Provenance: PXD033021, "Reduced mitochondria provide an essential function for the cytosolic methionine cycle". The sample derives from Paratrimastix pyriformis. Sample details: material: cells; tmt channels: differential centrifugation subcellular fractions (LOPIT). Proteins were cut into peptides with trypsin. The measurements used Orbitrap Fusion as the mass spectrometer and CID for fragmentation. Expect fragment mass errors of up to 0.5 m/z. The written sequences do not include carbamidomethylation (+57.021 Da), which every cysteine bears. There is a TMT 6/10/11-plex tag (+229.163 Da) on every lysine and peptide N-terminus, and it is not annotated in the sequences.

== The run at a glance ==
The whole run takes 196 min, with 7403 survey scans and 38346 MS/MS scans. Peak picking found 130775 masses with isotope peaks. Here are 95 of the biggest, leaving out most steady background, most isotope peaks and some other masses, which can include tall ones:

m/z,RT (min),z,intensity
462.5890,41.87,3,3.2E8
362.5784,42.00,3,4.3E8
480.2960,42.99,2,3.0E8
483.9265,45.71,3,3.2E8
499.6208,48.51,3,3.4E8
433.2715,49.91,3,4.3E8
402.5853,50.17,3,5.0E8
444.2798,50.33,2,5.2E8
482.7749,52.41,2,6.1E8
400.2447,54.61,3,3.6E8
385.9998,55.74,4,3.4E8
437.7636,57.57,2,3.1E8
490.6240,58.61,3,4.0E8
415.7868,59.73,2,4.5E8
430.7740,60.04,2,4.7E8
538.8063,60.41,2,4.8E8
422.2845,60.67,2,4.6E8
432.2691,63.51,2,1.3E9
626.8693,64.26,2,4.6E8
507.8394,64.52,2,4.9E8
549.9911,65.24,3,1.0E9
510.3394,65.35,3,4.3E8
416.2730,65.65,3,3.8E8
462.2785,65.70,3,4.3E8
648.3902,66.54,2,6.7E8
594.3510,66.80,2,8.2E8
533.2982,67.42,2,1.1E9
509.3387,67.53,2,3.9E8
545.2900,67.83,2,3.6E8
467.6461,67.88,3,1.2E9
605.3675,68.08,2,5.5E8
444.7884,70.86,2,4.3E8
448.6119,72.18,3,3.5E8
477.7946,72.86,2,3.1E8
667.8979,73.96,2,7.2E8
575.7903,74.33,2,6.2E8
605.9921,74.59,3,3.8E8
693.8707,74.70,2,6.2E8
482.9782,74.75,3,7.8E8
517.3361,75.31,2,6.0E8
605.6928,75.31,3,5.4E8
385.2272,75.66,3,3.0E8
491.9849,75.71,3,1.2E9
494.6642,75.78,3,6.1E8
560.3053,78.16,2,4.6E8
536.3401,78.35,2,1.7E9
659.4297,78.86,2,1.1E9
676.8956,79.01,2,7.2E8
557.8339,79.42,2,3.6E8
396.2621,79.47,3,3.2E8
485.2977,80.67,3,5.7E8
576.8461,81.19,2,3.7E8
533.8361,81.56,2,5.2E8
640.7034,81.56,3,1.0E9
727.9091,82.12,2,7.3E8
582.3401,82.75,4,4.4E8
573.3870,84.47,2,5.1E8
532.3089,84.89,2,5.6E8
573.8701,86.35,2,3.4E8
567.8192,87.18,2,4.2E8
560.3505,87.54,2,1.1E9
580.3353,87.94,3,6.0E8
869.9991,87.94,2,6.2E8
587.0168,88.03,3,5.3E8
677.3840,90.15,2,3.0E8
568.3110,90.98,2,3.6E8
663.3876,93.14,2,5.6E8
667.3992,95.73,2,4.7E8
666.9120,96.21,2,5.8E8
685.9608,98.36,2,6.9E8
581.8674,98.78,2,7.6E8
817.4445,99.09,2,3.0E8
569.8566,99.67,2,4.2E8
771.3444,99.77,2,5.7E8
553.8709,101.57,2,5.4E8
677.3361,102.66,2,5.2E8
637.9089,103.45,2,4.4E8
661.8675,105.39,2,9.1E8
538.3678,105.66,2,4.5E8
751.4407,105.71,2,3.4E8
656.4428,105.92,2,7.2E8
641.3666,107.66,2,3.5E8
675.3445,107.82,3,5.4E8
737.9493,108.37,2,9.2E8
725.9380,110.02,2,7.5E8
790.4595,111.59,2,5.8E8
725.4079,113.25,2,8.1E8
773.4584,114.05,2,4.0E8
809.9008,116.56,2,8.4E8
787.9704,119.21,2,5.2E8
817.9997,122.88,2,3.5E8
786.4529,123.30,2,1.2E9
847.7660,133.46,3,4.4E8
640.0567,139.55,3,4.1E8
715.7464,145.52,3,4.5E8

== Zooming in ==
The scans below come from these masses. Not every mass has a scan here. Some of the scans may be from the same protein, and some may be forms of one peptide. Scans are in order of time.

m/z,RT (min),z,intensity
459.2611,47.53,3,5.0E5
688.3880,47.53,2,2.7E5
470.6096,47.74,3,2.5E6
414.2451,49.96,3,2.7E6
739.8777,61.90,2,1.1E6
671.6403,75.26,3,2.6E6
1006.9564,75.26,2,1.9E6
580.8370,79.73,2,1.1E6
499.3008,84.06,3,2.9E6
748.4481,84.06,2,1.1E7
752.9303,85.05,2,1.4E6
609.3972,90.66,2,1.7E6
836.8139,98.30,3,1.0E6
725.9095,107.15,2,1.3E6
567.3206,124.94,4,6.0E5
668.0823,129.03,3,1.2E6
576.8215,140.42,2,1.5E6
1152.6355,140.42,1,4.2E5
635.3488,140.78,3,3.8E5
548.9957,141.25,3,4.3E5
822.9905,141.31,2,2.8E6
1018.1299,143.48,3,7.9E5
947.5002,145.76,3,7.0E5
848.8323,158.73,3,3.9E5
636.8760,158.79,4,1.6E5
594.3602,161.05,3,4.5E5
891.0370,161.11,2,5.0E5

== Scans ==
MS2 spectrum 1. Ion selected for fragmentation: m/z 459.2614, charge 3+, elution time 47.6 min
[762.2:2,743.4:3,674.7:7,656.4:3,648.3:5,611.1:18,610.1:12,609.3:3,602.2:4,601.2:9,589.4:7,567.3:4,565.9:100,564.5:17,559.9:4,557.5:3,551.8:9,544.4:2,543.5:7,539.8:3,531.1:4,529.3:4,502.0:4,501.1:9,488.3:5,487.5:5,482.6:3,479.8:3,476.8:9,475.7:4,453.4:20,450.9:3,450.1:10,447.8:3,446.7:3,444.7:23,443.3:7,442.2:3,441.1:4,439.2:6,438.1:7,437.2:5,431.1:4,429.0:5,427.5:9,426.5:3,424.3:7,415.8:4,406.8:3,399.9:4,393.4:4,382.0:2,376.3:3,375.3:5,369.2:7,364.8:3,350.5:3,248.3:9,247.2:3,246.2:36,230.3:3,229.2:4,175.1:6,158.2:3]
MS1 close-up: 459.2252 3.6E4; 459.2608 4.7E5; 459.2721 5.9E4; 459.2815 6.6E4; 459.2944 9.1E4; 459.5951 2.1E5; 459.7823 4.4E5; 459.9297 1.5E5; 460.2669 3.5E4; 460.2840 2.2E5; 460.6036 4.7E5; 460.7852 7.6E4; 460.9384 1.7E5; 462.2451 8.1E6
Call: RITQCIEAR (0.90)
Annotation:
y1	175.1
y2	246.2
y3	375.3
b5++	444.7
precursor-H2O+++	453.4
b6++	501.1
b7++	565.9
b8++	601.2
y5	648.3

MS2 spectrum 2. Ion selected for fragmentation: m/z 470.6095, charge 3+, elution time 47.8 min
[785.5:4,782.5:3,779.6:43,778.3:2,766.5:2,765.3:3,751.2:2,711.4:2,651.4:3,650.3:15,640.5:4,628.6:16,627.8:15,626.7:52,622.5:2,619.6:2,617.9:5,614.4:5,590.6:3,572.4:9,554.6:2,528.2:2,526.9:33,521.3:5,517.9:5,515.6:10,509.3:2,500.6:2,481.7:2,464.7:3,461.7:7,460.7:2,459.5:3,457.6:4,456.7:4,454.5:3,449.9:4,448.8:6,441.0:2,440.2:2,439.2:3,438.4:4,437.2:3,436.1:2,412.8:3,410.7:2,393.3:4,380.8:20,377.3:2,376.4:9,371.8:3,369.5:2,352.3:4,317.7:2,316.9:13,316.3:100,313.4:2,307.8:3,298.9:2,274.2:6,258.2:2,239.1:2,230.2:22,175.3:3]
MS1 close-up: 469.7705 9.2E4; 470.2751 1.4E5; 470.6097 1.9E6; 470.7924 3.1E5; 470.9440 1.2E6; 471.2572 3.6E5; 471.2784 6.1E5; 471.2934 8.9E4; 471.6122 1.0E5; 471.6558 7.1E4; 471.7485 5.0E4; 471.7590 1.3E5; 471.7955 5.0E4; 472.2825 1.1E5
Call: YQEEVRK (0.55)
Annotation:
y3++	316.3
y1	376.4
y1 13C	377.3
y4++	380.8
b1	393.3
b6++	517.9
b2	521.3
b3	650.3
b3 13C	651.4
b4	779.6

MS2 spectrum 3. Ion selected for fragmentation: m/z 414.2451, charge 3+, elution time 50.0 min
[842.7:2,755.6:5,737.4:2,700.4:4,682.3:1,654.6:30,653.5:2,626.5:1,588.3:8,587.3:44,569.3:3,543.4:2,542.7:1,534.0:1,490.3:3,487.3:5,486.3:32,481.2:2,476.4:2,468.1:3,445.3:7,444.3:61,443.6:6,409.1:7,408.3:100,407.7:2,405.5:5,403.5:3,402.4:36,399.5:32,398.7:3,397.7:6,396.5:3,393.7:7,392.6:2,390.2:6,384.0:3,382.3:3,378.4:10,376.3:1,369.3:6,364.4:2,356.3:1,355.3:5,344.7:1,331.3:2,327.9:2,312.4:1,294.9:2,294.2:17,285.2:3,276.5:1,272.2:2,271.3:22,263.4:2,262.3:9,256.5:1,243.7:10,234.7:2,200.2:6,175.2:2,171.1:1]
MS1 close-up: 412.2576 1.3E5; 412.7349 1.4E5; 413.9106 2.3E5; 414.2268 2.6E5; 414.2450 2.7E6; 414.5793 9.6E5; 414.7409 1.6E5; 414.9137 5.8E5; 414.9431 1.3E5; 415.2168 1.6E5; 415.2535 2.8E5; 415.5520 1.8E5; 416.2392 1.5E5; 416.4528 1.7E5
Call: TLPLTSHSR (0.99)
Annotation:
y4++	243.7
y2	262.3
b3++	271.3
y5++	294.2
b5++	378.4
y3-NH3	382.3
y7++ or y3	399.5
precursor-H2O+++	408.3
b2	444.3
b2 13C	445.3
y4	486.3
y4 13C	487.3
b7++	490.3
y5	587.3
y5 13C	588.3
b4	654.6
y6	700.4
b5	755.6
b6	842.7

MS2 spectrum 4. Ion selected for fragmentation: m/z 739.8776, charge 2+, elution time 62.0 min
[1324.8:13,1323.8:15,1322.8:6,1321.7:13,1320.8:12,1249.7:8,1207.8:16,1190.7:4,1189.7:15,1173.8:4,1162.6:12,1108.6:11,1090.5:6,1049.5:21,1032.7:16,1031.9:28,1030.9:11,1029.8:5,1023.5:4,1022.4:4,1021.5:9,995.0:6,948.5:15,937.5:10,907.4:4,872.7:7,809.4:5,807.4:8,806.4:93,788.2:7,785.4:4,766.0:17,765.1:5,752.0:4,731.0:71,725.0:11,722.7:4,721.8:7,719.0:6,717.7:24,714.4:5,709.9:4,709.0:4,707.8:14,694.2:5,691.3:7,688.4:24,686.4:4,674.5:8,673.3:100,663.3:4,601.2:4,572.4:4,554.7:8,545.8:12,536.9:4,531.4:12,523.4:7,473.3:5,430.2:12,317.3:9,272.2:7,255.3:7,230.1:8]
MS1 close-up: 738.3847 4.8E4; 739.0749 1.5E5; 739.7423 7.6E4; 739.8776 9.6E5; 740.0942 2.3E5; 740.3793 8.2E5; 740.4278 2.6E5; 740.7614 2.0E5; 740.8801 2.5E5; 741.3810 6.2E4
Call: SLTCDTNSVPR (0.99)
Annotation:
y2-NH3	255.3
y2	272.2
b1	317.3
b2	430.2
b3	531.4
y5	572.4
a4	663.3
y6	673.3
y6 13C	674.5
b4	691.3
precursor-H2O++	731.0
b5	806.4
b5 13C	807.4
b6	907.4
y8	948.5
b7	1021.5
b7 13C	1022.4
y9	1049.5
b8-H2O	1090.5
b8	1108.6
y10	1162.6
b9-H2O	1189.7
b9	1207.8

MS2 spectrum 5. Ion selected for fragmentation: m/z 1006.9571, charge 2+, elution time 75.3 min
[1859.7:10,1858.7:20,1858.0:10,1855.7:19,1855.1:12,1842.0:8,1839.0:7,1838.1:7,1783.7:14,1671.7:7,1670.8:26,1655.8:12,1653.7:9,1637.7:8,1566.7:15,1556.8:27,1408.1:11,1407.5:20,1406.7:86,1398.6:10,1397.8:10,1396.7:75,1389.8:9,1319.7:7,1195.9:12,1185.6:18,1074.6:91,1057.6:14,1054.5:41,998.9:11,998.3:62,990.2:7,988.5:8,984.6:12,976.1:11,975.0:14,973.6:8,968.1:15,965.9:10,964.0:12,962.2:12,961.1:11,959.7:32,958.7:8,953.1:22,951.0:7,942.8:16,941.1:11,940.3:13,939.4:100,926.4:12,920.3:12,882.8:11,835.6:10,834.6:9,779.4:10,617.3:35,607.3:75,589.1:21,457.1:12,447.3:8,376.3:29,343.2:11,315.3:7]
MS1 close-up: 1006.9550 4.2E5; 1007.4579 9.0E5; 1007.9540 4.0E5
Call: INCPNMDCGDCAK (0.99)
Annotation:
a1	315.3
b1	343.2
y1	376.3
y2	447.3
y3	607.3
b3	617.3
y5	779.4
y6	939.4
y6 13C	940.3
b6	959.7
precursor-H2O++	998.3
y7	1054.5
b7-NH3	1057.6
b7	1074.6
y8	1185.6
y10	1396.7
y10 13C	1397.8
b10	1406.7
b10 13C	1407.5
y11	1556.8
b11	1566.7
b12	1637.7
y12-NH3	1653.7
y12	1670.8
y12 13C	1671.7

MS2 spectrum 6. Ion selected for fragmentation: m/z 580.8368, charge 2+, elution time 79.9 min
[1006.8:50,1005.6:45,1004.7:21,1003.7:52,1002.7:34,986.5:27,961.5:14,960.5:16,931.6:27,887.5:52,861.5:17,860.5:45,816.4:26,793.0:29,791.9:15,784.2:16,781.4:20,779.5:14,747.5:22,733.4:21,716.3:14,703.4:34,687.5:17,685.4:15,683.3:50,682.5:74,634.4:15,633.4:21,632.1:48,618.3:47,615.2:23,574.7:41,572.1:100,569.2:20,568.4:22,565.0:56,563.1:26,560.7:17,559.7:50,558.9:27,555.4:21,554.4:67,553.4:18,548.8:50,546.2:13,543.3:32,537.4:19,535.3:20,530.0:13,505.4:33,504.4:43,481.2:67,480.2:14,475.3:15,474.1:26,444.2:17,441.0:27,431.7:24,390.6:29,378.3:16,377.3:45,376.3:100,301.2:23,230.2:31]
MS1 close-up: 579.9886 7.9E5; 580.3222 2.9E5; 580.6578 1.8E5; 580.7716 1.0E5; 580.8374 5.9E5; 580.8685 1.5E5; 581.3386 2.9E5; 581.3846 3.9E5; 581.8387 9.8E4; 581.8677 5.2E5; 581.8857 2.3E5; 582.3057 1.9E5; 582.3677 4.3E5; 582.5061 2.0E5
Call: AIECLAVR (0.95)
Annotation:
b1	301.2
b3	543.3
precursor-H2O++	572.1
y5	618.3
b4-H2O	685.4
b4	703.4
y6	747.5
b5	816.4
y7	860.5
y7 13C	861.5
b6	887.5
b7	986.5

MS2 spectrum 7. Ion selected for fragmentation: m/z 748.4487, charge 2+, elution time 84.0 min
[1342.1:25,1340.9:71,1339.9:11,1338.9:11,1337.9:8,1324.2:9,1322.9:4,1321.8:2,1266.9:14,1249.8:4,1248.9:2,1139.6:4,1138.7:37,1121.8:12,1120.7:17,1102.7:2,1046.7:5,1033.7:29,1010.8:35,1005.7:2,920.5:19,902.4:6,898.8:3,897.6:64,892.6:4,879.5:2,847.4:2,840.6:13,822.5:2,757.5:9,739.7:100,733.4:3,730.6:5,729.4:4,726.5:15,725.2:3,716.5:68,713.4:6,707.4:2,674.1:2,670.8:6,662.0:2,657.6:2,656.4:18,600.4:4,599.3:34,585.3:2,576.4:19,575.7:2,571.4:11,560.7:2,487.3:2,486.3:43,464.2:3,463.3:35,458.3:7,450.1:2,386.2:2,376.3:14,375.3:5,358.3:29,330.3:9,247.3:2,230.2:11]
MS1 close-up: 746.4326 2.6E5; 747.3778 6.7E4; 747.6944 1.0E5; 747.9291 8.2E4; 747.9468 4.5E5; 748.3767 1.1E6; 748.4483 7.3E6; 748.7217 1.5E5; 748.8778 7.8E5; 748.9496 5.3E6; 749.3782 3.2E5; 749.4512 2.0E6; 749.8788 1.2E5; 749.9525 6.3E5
Call: QQLGTYISK (0.99)
Annotation:
a1	330.3
b1 or y1-H2O	358.3
y1	376.3
a2	458.3
y2	463.3
y2 13C	464.2
b2	486.3
b2 13C	487.3
a3	571.4
y3	576.4
b3	599.3
b3 13C	600.4
b4	656.4
b4 13C	657.6
a5	729.4
precursor-H2O++	739.7
b5	757.5
y5-H2O	822.5
y5	840.6
a6	892.6
y6	897.6
b6	920.5
y7	1010.8
b7	1033.7
b8 or y8-H2O	1120.7
y8	1138.7
y8 13C	1139.6

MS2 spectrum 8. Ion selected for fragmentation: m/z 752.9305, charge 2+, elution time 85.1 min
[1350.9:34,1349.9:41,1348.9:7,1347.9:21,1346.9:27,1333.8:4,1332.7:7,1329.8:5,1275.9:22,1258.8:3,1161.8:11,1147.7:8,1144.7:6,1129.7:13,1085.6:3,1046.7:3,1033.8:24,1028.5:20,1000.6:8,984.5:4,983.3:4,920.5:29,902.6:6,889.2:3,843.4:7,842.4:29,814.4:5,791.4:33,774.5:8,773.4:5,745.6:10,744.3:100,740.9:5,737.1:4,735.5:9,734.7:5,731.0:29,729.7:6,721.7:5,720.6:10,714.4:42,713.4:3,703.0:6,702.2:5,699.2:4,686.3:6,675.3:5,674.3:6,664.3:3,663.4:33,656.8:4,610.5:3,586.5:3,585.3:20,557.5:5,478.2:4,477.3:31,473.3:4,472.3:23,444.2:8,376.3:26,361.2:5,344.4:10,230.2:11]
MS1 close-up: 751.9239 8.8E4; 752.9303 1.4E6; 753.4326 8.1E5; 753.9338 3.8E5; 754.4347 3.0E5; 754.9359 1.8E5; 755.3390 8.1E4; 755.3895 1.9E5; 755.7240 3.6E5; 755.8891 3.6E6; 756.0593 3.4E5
Call: NQLEQWTK (0.99)
Annotation:
b1	344.4
y1	376.3
a2	444.2
b2	472.3
b2 13C	473.3
y2	477.3
y2 13C	478.2
a3	557.5
b3	585.3
y3	663.4
y3 13C	664.3
a4	686.3
b4	714.4
precursor-H2O++	744.3
y4-H2O	773.4
y4-NH3	774.5
y4	791.4
b5	842.4
b5 13C	843.4
y5-H2O	902.6
y5	920.5
a6	1000.6
b6	1028.5
y6	1033.8
b7	1129.7
y7-NH3	1144.7
y7	1161.8

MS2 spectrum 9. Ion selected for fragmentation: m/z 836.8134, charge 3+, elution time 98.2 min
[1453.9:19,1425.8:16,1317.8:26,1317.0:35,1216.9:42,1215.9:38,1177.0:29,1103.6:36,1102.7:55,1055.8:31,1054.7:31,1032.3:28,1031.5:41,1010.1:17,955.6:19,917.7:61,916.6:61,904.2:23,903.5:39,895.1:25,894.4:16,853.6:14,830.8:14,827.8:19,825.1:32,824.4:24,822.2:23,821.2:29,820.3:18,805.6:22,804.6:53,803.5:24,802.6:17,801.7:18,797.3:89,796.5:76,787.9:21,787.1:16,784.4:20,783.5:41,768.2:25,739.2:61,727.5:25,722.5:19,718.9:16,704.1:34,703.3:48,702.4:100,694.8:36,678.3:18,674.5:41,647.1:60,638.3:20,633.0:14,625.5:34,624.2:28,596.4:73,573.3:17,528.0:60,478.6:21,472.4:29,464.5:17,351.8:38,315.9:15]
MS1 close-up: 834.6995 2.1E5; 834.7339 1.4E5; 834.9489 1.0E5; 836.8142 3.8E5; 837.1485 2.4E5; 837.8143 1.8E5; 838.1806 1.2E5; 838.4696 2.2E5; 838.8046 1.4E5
Call: KDGPVVHTLADIETTPLSR as its M+1 isotope (0.99)
Annotation:
b2++	351.8
y4	472.4
b5++	478.6
b6++	528.0
y5	573.3
b7++	596.4
b8++	647.1
y6 or a2	674.5
b2	702.4
b2 13C	703.3
y13++	727.5
b10++	739.2
b11++	796.5
y7	803.5
precursor-H2O+++	830.8
y17++	903.5
y8	916.6
b13++	917.7
b5	955.6
y9	1031.5
b6	1054.7
y10	1102.7
y10 13C	1103.6
y11	1215.9
y12	1317.0
y12 13C	1317.8
y13	1453.9

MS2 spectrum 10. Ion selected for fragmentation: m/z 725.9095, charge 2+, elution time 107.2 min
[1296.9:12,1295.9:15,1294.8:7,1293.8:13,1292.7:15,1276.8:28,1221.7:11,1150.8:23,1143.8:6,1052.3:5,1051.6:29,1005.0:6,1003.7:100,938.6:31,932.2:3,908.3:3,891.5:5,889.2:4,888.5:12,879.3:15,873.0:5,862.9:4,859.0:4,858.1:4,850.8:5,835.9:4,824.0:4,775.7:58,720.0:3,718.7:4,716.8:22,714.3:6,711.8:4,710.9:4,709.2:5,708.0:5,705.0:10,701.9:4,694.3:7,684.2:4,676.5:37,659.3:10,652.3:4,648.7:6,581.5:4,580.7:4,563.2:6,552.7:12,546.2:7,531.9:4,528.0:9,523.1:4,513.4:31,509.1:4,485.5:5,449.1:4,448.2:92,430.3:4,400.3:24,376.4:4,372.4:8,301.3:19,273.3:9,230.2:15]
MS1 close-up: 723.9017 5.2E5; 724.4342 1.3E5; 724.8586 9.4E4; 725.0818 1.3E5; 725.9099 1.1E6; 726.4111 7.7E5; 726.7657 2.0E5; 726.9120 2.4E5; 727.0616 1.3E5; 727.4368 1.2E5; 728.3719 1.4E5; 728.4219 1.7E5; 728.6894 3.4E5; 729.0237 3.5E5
Call: AVIYVIDSADR (0.99)
Annotation:
a1 or y2-NH3	273.3
b1	301.3
a2	372.4
b2	400.3
y4-H2O	430.3
y4	448.2
y4 13C	449.1
a3	485.5
b3	513.4
y5-NH3	546.2
y6-NH3	659.3
y6 or b4	676.5
precursor-H2O++	716.8
y7 or b5	775.7
b6	888.5
y8	938.6
b7	1003.7
y9	1051.6
b9-H2O	1143.8
y10	1150.8
b10	1276.8

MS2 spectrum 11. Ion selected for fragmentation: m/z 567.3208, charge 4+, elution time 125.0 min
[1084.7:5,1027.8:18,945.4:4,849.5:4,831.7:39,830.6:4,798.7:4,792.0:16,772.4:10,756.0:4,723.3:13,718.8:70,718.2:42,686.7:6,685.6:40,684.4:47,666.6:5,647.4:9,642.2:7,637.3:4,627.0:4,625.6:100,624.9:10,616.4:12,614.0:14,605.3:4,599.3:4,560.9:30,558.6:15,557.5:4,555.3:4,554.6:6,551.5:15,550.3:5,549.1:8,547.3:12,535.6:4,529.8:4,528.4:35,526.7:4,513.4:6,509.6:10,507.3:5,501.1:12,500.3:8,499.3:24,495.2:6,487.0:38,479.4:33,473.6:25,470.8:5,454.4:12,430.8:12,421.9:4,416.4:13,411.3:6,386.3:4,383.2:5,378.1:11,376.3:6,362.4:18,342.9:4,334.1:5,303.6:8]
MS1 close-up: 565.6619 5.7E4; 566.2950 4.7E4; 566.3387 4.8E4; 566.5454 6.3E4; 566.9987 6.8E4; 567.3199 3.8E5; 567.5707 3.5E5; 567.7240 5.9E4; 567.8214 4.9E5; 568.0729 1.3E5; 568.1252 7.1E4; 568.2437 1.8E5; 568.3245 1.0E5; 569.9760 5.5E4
Call: GVLANFWEM[Oxidation]LHPLHK (0.99)
Annotation:
y4++	362.4
y1	376.3
b2	386.3
b6++	416.4
y5++	430.8
y9+++	479.4
b3	499.3
b7++	509.6
y2	513.4
y10+++	528.4
y7++	560.9
y8-H2O++	616.4
y8++	625.6
b9++	647.4
b5	684.4
y9++	718.8
y4	723.3
b11++	772.4
y10++	792.0
b6	831.7

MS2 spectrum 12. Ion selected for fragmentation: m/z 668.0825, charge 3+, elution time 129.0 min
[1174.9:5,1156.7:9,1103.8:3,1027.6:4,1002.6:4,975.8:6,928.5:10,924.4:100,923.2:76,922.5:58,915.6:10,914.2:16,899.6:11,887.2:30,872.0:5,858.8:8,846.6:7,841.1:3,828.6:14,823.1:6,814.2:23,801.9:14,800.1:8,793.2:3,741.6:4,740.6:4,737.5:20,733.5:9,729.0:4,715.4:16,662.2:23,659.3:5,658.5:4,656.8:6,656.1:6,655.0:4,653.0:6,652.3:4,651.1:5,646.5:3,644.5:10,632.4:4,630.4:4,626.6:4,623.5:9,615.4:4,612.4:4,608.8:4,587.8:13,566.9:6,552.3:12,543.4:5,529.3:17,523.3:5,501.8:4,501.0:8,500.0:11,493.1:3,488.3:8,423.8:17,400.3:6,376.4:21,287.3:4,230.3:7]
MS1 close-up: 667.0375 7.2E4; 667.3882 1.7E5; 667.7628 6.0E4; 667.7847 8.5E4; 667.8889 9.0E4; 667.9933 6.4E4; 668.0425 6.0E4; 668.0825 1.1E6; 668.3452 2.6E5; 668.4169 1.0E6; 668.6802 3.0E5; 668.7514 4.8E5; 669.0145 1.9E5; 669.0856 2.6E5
Call: GLEWLAQELKK (0.99)
Annotation:
b1	287.3
y1	376.4
b2	400.3
y3++	423.8
b3	529.3
y5++	552.3
y6++	587.8
y7++	644.5
precursor-H2O+++	662.2
b4	715.4
y2	733.5
y8++	737.5
y9++	801.9
b10++	814.2
b5	828.6
y3	846.6
y10++	858.8
b6	899.6
y4	975.8
b7	1027.6
y5	1103.8
b8	1156.7
y6	1174.9

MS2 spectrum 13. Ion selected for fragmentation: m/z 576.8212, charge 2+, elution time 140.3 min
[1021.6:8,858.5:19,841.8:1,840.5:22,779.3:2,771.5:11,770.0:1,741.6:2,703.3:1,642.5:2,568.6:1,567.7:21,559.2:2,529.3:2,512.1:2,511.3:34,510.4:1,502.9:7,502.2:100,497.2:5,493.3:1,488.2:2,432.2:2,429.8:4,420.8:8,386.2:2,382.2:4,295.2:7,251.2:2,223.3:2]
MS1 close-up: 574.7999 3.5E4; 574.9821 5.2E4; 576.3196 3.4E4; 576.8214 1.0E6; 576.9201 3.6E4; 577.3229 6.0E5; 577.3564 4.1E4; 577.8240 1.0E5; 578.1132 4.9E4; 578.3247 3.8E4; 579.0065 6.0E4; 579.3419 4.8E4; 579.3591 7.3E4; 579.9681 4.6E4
Call: GIELESYL (0.99)
Annotation:
y2	295.2
y3	382.2
y4-H2O	493.3
y4	511.3
y4 13C	512.1
b3	529.3
precursor-H2O++	567.7
b4	642.5
b5	771.5
b6-H2O	840.5
b6	858.5
b7	1021.6

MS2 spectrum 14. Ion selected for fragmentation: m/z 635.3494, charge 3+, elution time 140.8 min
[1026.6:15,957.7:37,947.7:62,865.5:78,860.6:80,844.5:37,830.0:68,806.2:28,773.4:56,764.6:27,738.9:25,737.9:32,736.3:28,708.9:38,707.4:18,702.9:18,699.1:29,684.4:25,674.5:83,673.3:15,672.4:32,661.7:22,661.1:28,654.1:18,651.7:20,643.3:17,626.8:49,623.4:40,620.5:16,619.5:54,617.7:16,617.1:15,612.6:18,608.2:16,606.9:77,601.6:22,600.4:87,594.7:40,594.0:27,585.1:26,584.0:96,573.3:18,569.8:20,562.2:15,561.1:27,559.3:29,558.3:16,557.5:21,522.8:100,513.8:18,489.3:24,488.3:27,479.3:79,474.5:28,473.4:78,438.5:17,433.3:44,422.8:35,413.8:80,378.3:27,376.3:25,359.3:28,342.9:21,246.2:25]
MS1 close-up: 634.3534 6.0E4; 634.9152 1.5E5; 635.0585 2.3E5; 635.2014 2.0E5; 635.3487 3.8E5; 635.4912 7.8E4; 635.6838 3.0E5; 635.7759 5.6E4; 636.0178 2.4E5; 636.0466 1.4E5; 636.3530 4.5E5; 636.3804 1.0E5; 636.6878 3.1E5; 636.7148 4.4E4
Call: ETLVTALSWDAELAR (0.99)
Annotation:
y2	246.2
y3 or b1	359.3
b7++	479.3
y4	488.3
b8++	522.8
y5	559.3
b3	573.3
b9-H2O++	606.9
y11++	617.1
b4	672.4
b4 13C	673.3
y6	674.5
b11++	708.9
b12-H2O++ or y14-H2O++	764.6
b13++	830.0
b6	844.5
y7	860.6
b14++	865.5
y8	947.7
b7	957.7
b8-H2O	1026.6

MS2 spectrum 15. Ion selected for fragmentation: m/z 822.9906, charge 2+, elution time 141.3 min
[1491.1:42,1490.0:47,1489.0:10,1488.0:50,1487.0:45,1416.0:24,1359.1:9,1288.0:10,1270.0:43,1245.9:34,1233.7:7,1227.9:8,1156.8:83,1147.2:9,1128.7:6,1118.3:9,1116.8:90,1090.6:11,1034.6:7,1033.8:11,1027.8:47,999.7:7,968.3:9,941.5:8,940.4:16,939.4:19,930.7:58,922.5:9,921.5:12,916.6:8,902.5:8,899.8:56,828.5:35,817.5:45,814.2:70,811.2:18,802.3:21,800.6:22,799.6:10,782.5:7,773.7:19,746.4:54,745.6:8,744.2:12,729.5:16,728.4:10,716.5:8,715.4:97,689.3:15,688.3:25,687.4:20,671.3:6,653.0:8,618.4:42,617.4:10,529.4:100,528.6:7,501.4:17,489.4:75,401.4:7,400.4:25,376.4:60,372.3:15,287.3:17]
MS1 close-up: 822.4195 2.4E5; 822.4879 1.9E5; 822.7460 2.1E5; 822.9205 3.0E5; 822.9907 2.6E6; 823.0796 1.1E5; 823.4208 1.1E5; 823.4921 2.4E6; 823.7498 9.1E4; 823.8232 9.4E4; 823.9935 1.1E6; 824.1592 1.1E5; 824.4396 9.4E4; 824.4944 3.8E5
Relative to scan 12, this peptide measures about 357.26 Da lighter. The peaks in common include scan 12's b2, b3, b4, b5, b6, b7, b8 and y1. Moved by the same mass: that scan's y3 to 489.4 (y2 here), y4 to 618.4 (y3 here), y5 to 746.4 (y4 here), y6 to 817.5 (y5 here).
Call: GLEWLAQELK (0.99)
Annotation:
b1	287.3
a2	372.3
y1	376.4
b2	400.4
b2 13C	401.4
y2	489.4
a3	501.4
b3	529.4
y3	618.4
a4	687.4
b4	715.4
b4 13C	716.5
y4-H2O	728.4
y4-NH3	729.5
y4	746.4
y5-H2O	799.6
y5-NH3 or a5	800.6
precursor-H2O++	814.2
y5	817.5
b5	828.5
b6	899.8
y6	930.7
a7	999.7
b7	1027.8
y7	1116.8
a8	1128.7
b8	1156.8
y8	1245.9
b9	1270.0
y9	1359.1

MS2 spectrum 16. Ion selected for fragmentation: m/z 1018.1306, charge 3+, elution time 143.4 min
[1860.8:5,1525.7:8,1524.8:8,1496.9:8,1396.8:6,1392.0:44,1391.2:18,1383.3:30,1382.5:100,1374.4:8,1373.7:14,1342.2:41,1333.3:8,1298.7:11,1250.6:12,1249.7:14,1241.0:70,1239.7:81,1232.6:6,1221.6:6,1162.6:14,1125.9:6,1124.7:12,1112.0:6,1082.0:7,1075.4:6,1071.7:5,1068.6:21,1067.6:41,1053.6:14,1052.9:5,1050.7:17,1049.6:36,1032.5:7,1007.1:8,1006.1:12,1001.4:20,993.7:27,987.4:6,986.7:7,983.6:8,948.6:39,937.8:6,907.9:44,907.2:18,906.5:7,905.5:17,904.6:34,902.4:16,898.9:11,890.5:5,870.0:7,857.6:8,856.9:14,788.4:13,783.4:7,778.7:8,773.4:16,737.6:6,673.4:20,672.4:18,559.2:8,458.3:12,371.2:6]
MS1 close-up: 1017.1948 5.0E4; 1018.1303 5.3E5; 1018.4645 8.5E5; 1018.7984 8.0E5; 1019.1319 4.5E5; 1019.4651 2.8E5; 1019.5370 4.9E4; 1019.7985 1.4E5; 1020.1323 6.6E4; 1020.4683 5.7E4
Compared with scan 4, this peptide measures about 1573.63 Da heavier. The peaks in common include scan 4's y6, y8, y9 and y10.
Call: TDLITMYGDPCCFSLTCDTNSVPR (0.99)
Annotation:
y3	371.2
y4	458.3
b4	672.4
y6	673.4
b5	773.4
y7	788.4
b13++	902.4
b6	904.6
b6 13C	905.5
y15++	907.9
y8	948.6
y17++ or b15-H2O++	993.7
y9-NH3	1032.5
y9	1049.6
y9 13C	1050.7
b16++	1052.9
b7	1067.6
b7 13C	1068.6
b8	1124.7
b8 13C	1125.9
y10	1162.6
b9-H2O	1221.6
b9	1239.7
y11	1249.7
y11 13C	1250.6
b22++	1391.2
y12	1396.8
b11	1496.9

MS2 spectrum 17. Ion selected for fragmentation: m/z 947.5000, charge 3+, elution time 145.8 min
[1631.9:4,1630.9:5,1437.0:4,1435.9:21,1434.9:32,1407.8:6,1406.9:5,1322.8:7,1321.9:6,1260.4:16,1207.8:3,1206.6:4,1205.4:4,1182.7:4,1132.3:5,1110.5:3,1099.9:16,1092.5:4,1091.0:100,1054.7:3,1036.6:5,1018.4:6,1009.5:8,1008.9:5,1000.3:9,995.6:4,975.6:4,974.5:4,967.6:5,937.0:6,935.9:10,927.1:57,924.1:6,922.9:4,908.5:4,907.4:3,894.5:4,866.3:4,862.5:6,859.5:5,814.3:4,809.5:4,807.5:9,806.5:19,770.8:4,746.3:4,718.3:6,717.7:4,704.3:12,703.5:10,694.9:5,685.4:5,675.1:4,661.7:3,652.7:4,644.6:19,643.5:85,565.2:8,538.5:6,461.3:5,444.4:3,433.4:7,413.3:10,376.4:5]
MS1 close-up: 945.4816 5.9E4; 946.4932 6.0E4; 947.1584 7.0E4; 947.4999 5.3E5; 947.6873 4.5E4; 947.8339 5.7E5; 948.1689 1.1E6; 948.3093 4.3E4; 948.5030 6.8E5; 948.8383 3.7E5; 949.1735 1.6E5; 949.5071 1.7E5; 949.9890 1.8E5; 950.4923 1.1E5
Call: TIGALCETMDLPVTDSTYPLGK (0.99)
Annotation:
y1	376.4
y2	433.4
b2	444.4
y4	643.5
y4 13C	644.6
b5	685.4
y11++	704.3
y5	806.5
y5 13C	807.5
b15++	924.1
b16++	967.6
b7	974.5
b18++	1099.9
b9	1206.6
b10	1321.9
y11	1406.9
b11	1434.9
b11 13C	1435.9
b13	1630.9
b13 13C	1631.9

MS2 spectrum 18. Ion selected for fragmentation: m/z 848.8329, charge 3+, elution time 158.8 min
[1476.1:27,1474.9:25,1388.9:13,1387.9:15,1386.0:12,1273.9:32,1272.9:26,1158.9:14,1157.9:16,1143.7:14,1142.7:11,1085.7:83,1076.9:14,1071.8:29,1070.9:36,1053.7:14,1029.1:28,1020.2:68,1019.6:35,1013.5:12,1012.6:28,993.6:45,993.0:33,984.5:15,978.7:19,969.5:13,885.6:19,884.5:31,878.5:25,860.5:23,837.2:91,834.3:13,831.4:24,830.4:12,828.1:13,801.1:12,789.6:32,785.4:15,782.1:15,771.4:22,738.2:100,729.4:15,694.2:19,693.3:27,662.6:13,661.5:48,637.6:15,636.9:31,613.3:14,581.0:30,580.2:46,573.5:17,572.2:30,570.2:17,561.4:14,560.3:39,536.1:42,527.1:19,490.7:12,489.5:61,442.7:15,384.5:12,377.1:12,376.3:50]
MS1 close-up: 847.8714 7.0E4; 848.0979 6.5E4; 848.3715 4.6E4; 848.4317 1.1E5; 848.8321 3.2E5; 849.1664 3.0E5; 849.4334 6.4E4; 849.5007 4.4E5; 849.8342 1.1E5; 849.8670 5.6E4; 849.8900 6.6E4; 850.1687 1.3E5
Call: QIAATAVQFLDSPLAQTALK (0.99)
Annotation:
y1	376.3
y1 13C	377.1
y2	489.5
y8++	536.1
y3	560.3
y3 13C	561.4
b4	613.3
y10++ or b10++	636.9
y4	661.5
y4 13C	662.6
y11++	693.3
b12++	738.2
y5-H2O	771.4
b6	785.4
y5	789.6
y13++	831.4
y6	860.5
b15++	878.5
b7	884.5
b7 13C	885.6
b17++	993.0
b8	1012.6
b8 13C	1013.5
b18-H2O++	1019.6
y8-NH3	1053.7
y8	1070.9
y8 13C	1071.8
b9-NH3	1142.7
y9	1157.9
y9 13C	1158.9
y10 or b10	1272.9
y11	1386.0
b11	1387.9
b11 13C	1388.9
b12	1474.9
b12 13C	1476.1

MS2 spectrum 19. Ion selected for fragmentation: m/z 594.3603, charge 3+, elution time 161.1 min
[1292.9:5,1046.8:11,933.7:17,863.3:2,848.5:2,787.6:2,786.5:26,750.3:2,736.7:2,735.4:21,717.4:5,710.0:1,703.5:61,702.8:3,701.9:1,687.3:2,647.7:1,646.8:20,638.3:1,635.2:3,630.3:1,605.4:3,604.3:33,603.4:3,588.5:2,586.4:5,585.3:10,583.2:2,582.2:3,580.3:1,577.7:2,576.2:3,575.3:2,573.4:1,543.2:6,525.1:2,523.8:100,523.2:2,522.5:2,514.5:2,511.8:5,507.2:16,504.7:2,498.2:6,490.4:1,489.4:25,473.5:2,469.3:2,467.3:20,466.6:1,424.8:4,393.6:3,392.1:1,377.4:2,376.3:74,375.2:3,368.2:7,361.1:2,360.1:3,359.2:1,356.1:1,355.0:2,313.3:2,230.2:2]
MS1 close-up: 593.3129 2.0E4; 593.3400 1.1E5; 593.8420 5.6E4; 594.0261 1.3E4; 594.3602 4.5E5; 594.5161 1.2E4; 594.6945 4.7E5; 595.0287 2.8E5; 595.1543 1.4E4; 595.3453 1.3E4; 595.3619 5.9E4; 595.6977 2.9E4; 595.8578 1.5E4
Call: SLLSGVFLMDLK (0.99)
Annotation:
y4++	368.2
y1	376.3
y1 13C	377.4
y5++	424.8
b7++	467.3
y2	489.4
y2 13C	490.4
y6++	498.2
b8++	523.8
b3	543.2
y3	604.3
y3 13C	605.4
b10++	646.8
b5	687.3
b11++	703.5
y4-H2O	717.4
y4	735.4
b6	786.5
b6 13C	787.6
y5	848.5
b7	933.7
b8	1046.8
b10	1292.9

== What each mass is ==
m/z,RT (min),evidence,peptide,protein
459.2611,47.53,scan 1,RITQCIEAR,26S proteasome non-ATPase regulatory subunit 3 (A0ABQ8UKQ9)
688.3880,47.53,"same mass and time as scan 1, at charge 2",RITQCIEAR,26S proteasome non-ATPase regulatory subunit 3 (A0ABQ8UKQ9)
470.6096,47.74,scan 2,YQEEVRK (uncertain),"Palmitoyltransferase (A0ABQ8UM32), if the peptide is right"
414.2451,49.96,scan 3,TLPLTSHSR,Nuclear RNA export factor (A0ABQ8UQD8)
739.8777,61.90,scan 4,SLTCDTNSVPR,Nuclear RNA export factor (A0ABQ8UQD8)
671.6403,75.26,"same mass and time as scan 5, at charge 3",INCPNMDCGDCAK,ADP-ribosylation factor 1 (A0ABQ8UBF6)
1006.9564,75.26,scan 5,INCPNMDCGDCAK,ADP-ribosylation factor 1 (A0ABQ8UBF6)
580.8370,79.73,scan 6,AIECLAVR,Nuclear RNA export factor (A0ABQ8UQD8)
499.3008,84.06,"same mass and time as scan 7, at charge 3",QQLGTYISK,26S proteasome non-ATPase regulatory subunit 3 (A0ABQ8UKQ9)
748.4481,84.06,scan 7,QQLGTYISK,26S proteasome non-ATPase regulatory subunit 3 (A0ABQ8UKQ9)
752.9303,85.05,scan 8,NQLEQWTK,Nuclear RNA export factor (A0ABQ8UQD8)
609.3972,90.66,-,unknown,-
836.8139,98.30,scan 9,KDGPVVHTLADIETTPLSR as its M+1 isotope,26S proteasome non-ATPase regulatory subunit 3 (A0ABQ8UKQ9)
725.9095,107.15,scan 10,AVIYVIDSADR,ADP-ribosylation factor 1 (A0ABQ8UBF6)
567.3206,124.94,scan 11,GVLANFWEM[Oxidation]LHPLHK,Palmitoyltransferase (A0ABQ8UM32)
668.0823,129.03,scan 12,GLEWLAQELKK,ADP-ribosylation factor 1 (A0ABQ8UBF6)
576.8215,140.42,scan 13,GIELESYL,26S proteasome non-ATPase regulatory subunit 3 (A0ABQ8UKQ9)
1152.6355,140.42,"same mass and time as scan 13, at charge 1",GIELESYL,26S proteasome non-ATPase regulatory subunit 3 (A0ABQ8UKQ9)
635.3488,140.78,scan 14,ETLVTALSWDAELAR,26S proteasome non-ATPase regulatory subunit 3 (A0ABQ8UKQ9)
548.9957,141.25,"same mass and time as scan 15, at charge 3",GLEWLAQELK,ADP-ribosylation factor 1 (A0ABQ8UBF6)
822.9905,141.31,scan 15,GLEWLAQELK,ADP-ribosylation factor 1 (A0ABQ8UBF6)
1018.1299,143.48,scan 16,TDLITMYGDPCCFSLTCDTNSVPR,Nuclear RNA export factor (A0ABQ8UQD8)
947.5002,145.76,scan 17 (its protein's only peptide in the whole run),TIGALCETMDLPVTDSTYPLGK,D-alanine--D-alanine ligase (A0ABQ8URX6) (rests on one peptide)
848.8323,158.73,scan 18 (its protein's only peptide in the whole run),QIAATAVQFLDSPLAQTALK,Ribosome biogenesis protein NOP53 (A0ABQ8UVH8) (rests on one peptide)
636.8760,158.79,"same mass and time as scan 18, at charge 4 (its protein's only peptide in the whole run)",QIAATAVQFLDSPLAQTALK,Ribosome biogenesis protein NOP53 (A0ABQ8UVH8) (rests on one peptide)
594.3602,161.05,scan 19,SLLSGVFLMDLK,26S proteasome non-ATPase regulatory subunit 3 (A0ABQ8UKQ9)
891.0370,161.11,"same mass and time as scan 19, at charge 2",SLLSGVFLMDLK,26S proteasome non-ATPase regulatory subunit 3 (A0ABQ8UKQ9)

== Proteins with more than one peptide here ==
- Scans 1, 7, 9, 13, 14 and 19: 6 peptides of 26S proteasome non-ATPase regulatory subunit 3 (PAPYR_5327, A0ABQ8UKQ9). These scans cover residues 19-37, 52-60, 68-82, 164-183 and 442-450 of its 497 residues.
- Scans 3, 4, 6, 8 and 16: 5 peptides of Nuclear RNA export factor (PAPYR_4148, A0ABQ8UQD8). These scans cover residues 567-598, 633-641 and 807-814 of its 838 residues.
- Scans 5, 10, 12 and 15: 4 peptides of ADP-ribosylation factor 1 (PAPYR_8108, A0ABQ8UBF6). These scans cover residues 121-131, 134-146 and 212-222 of its 225 residues.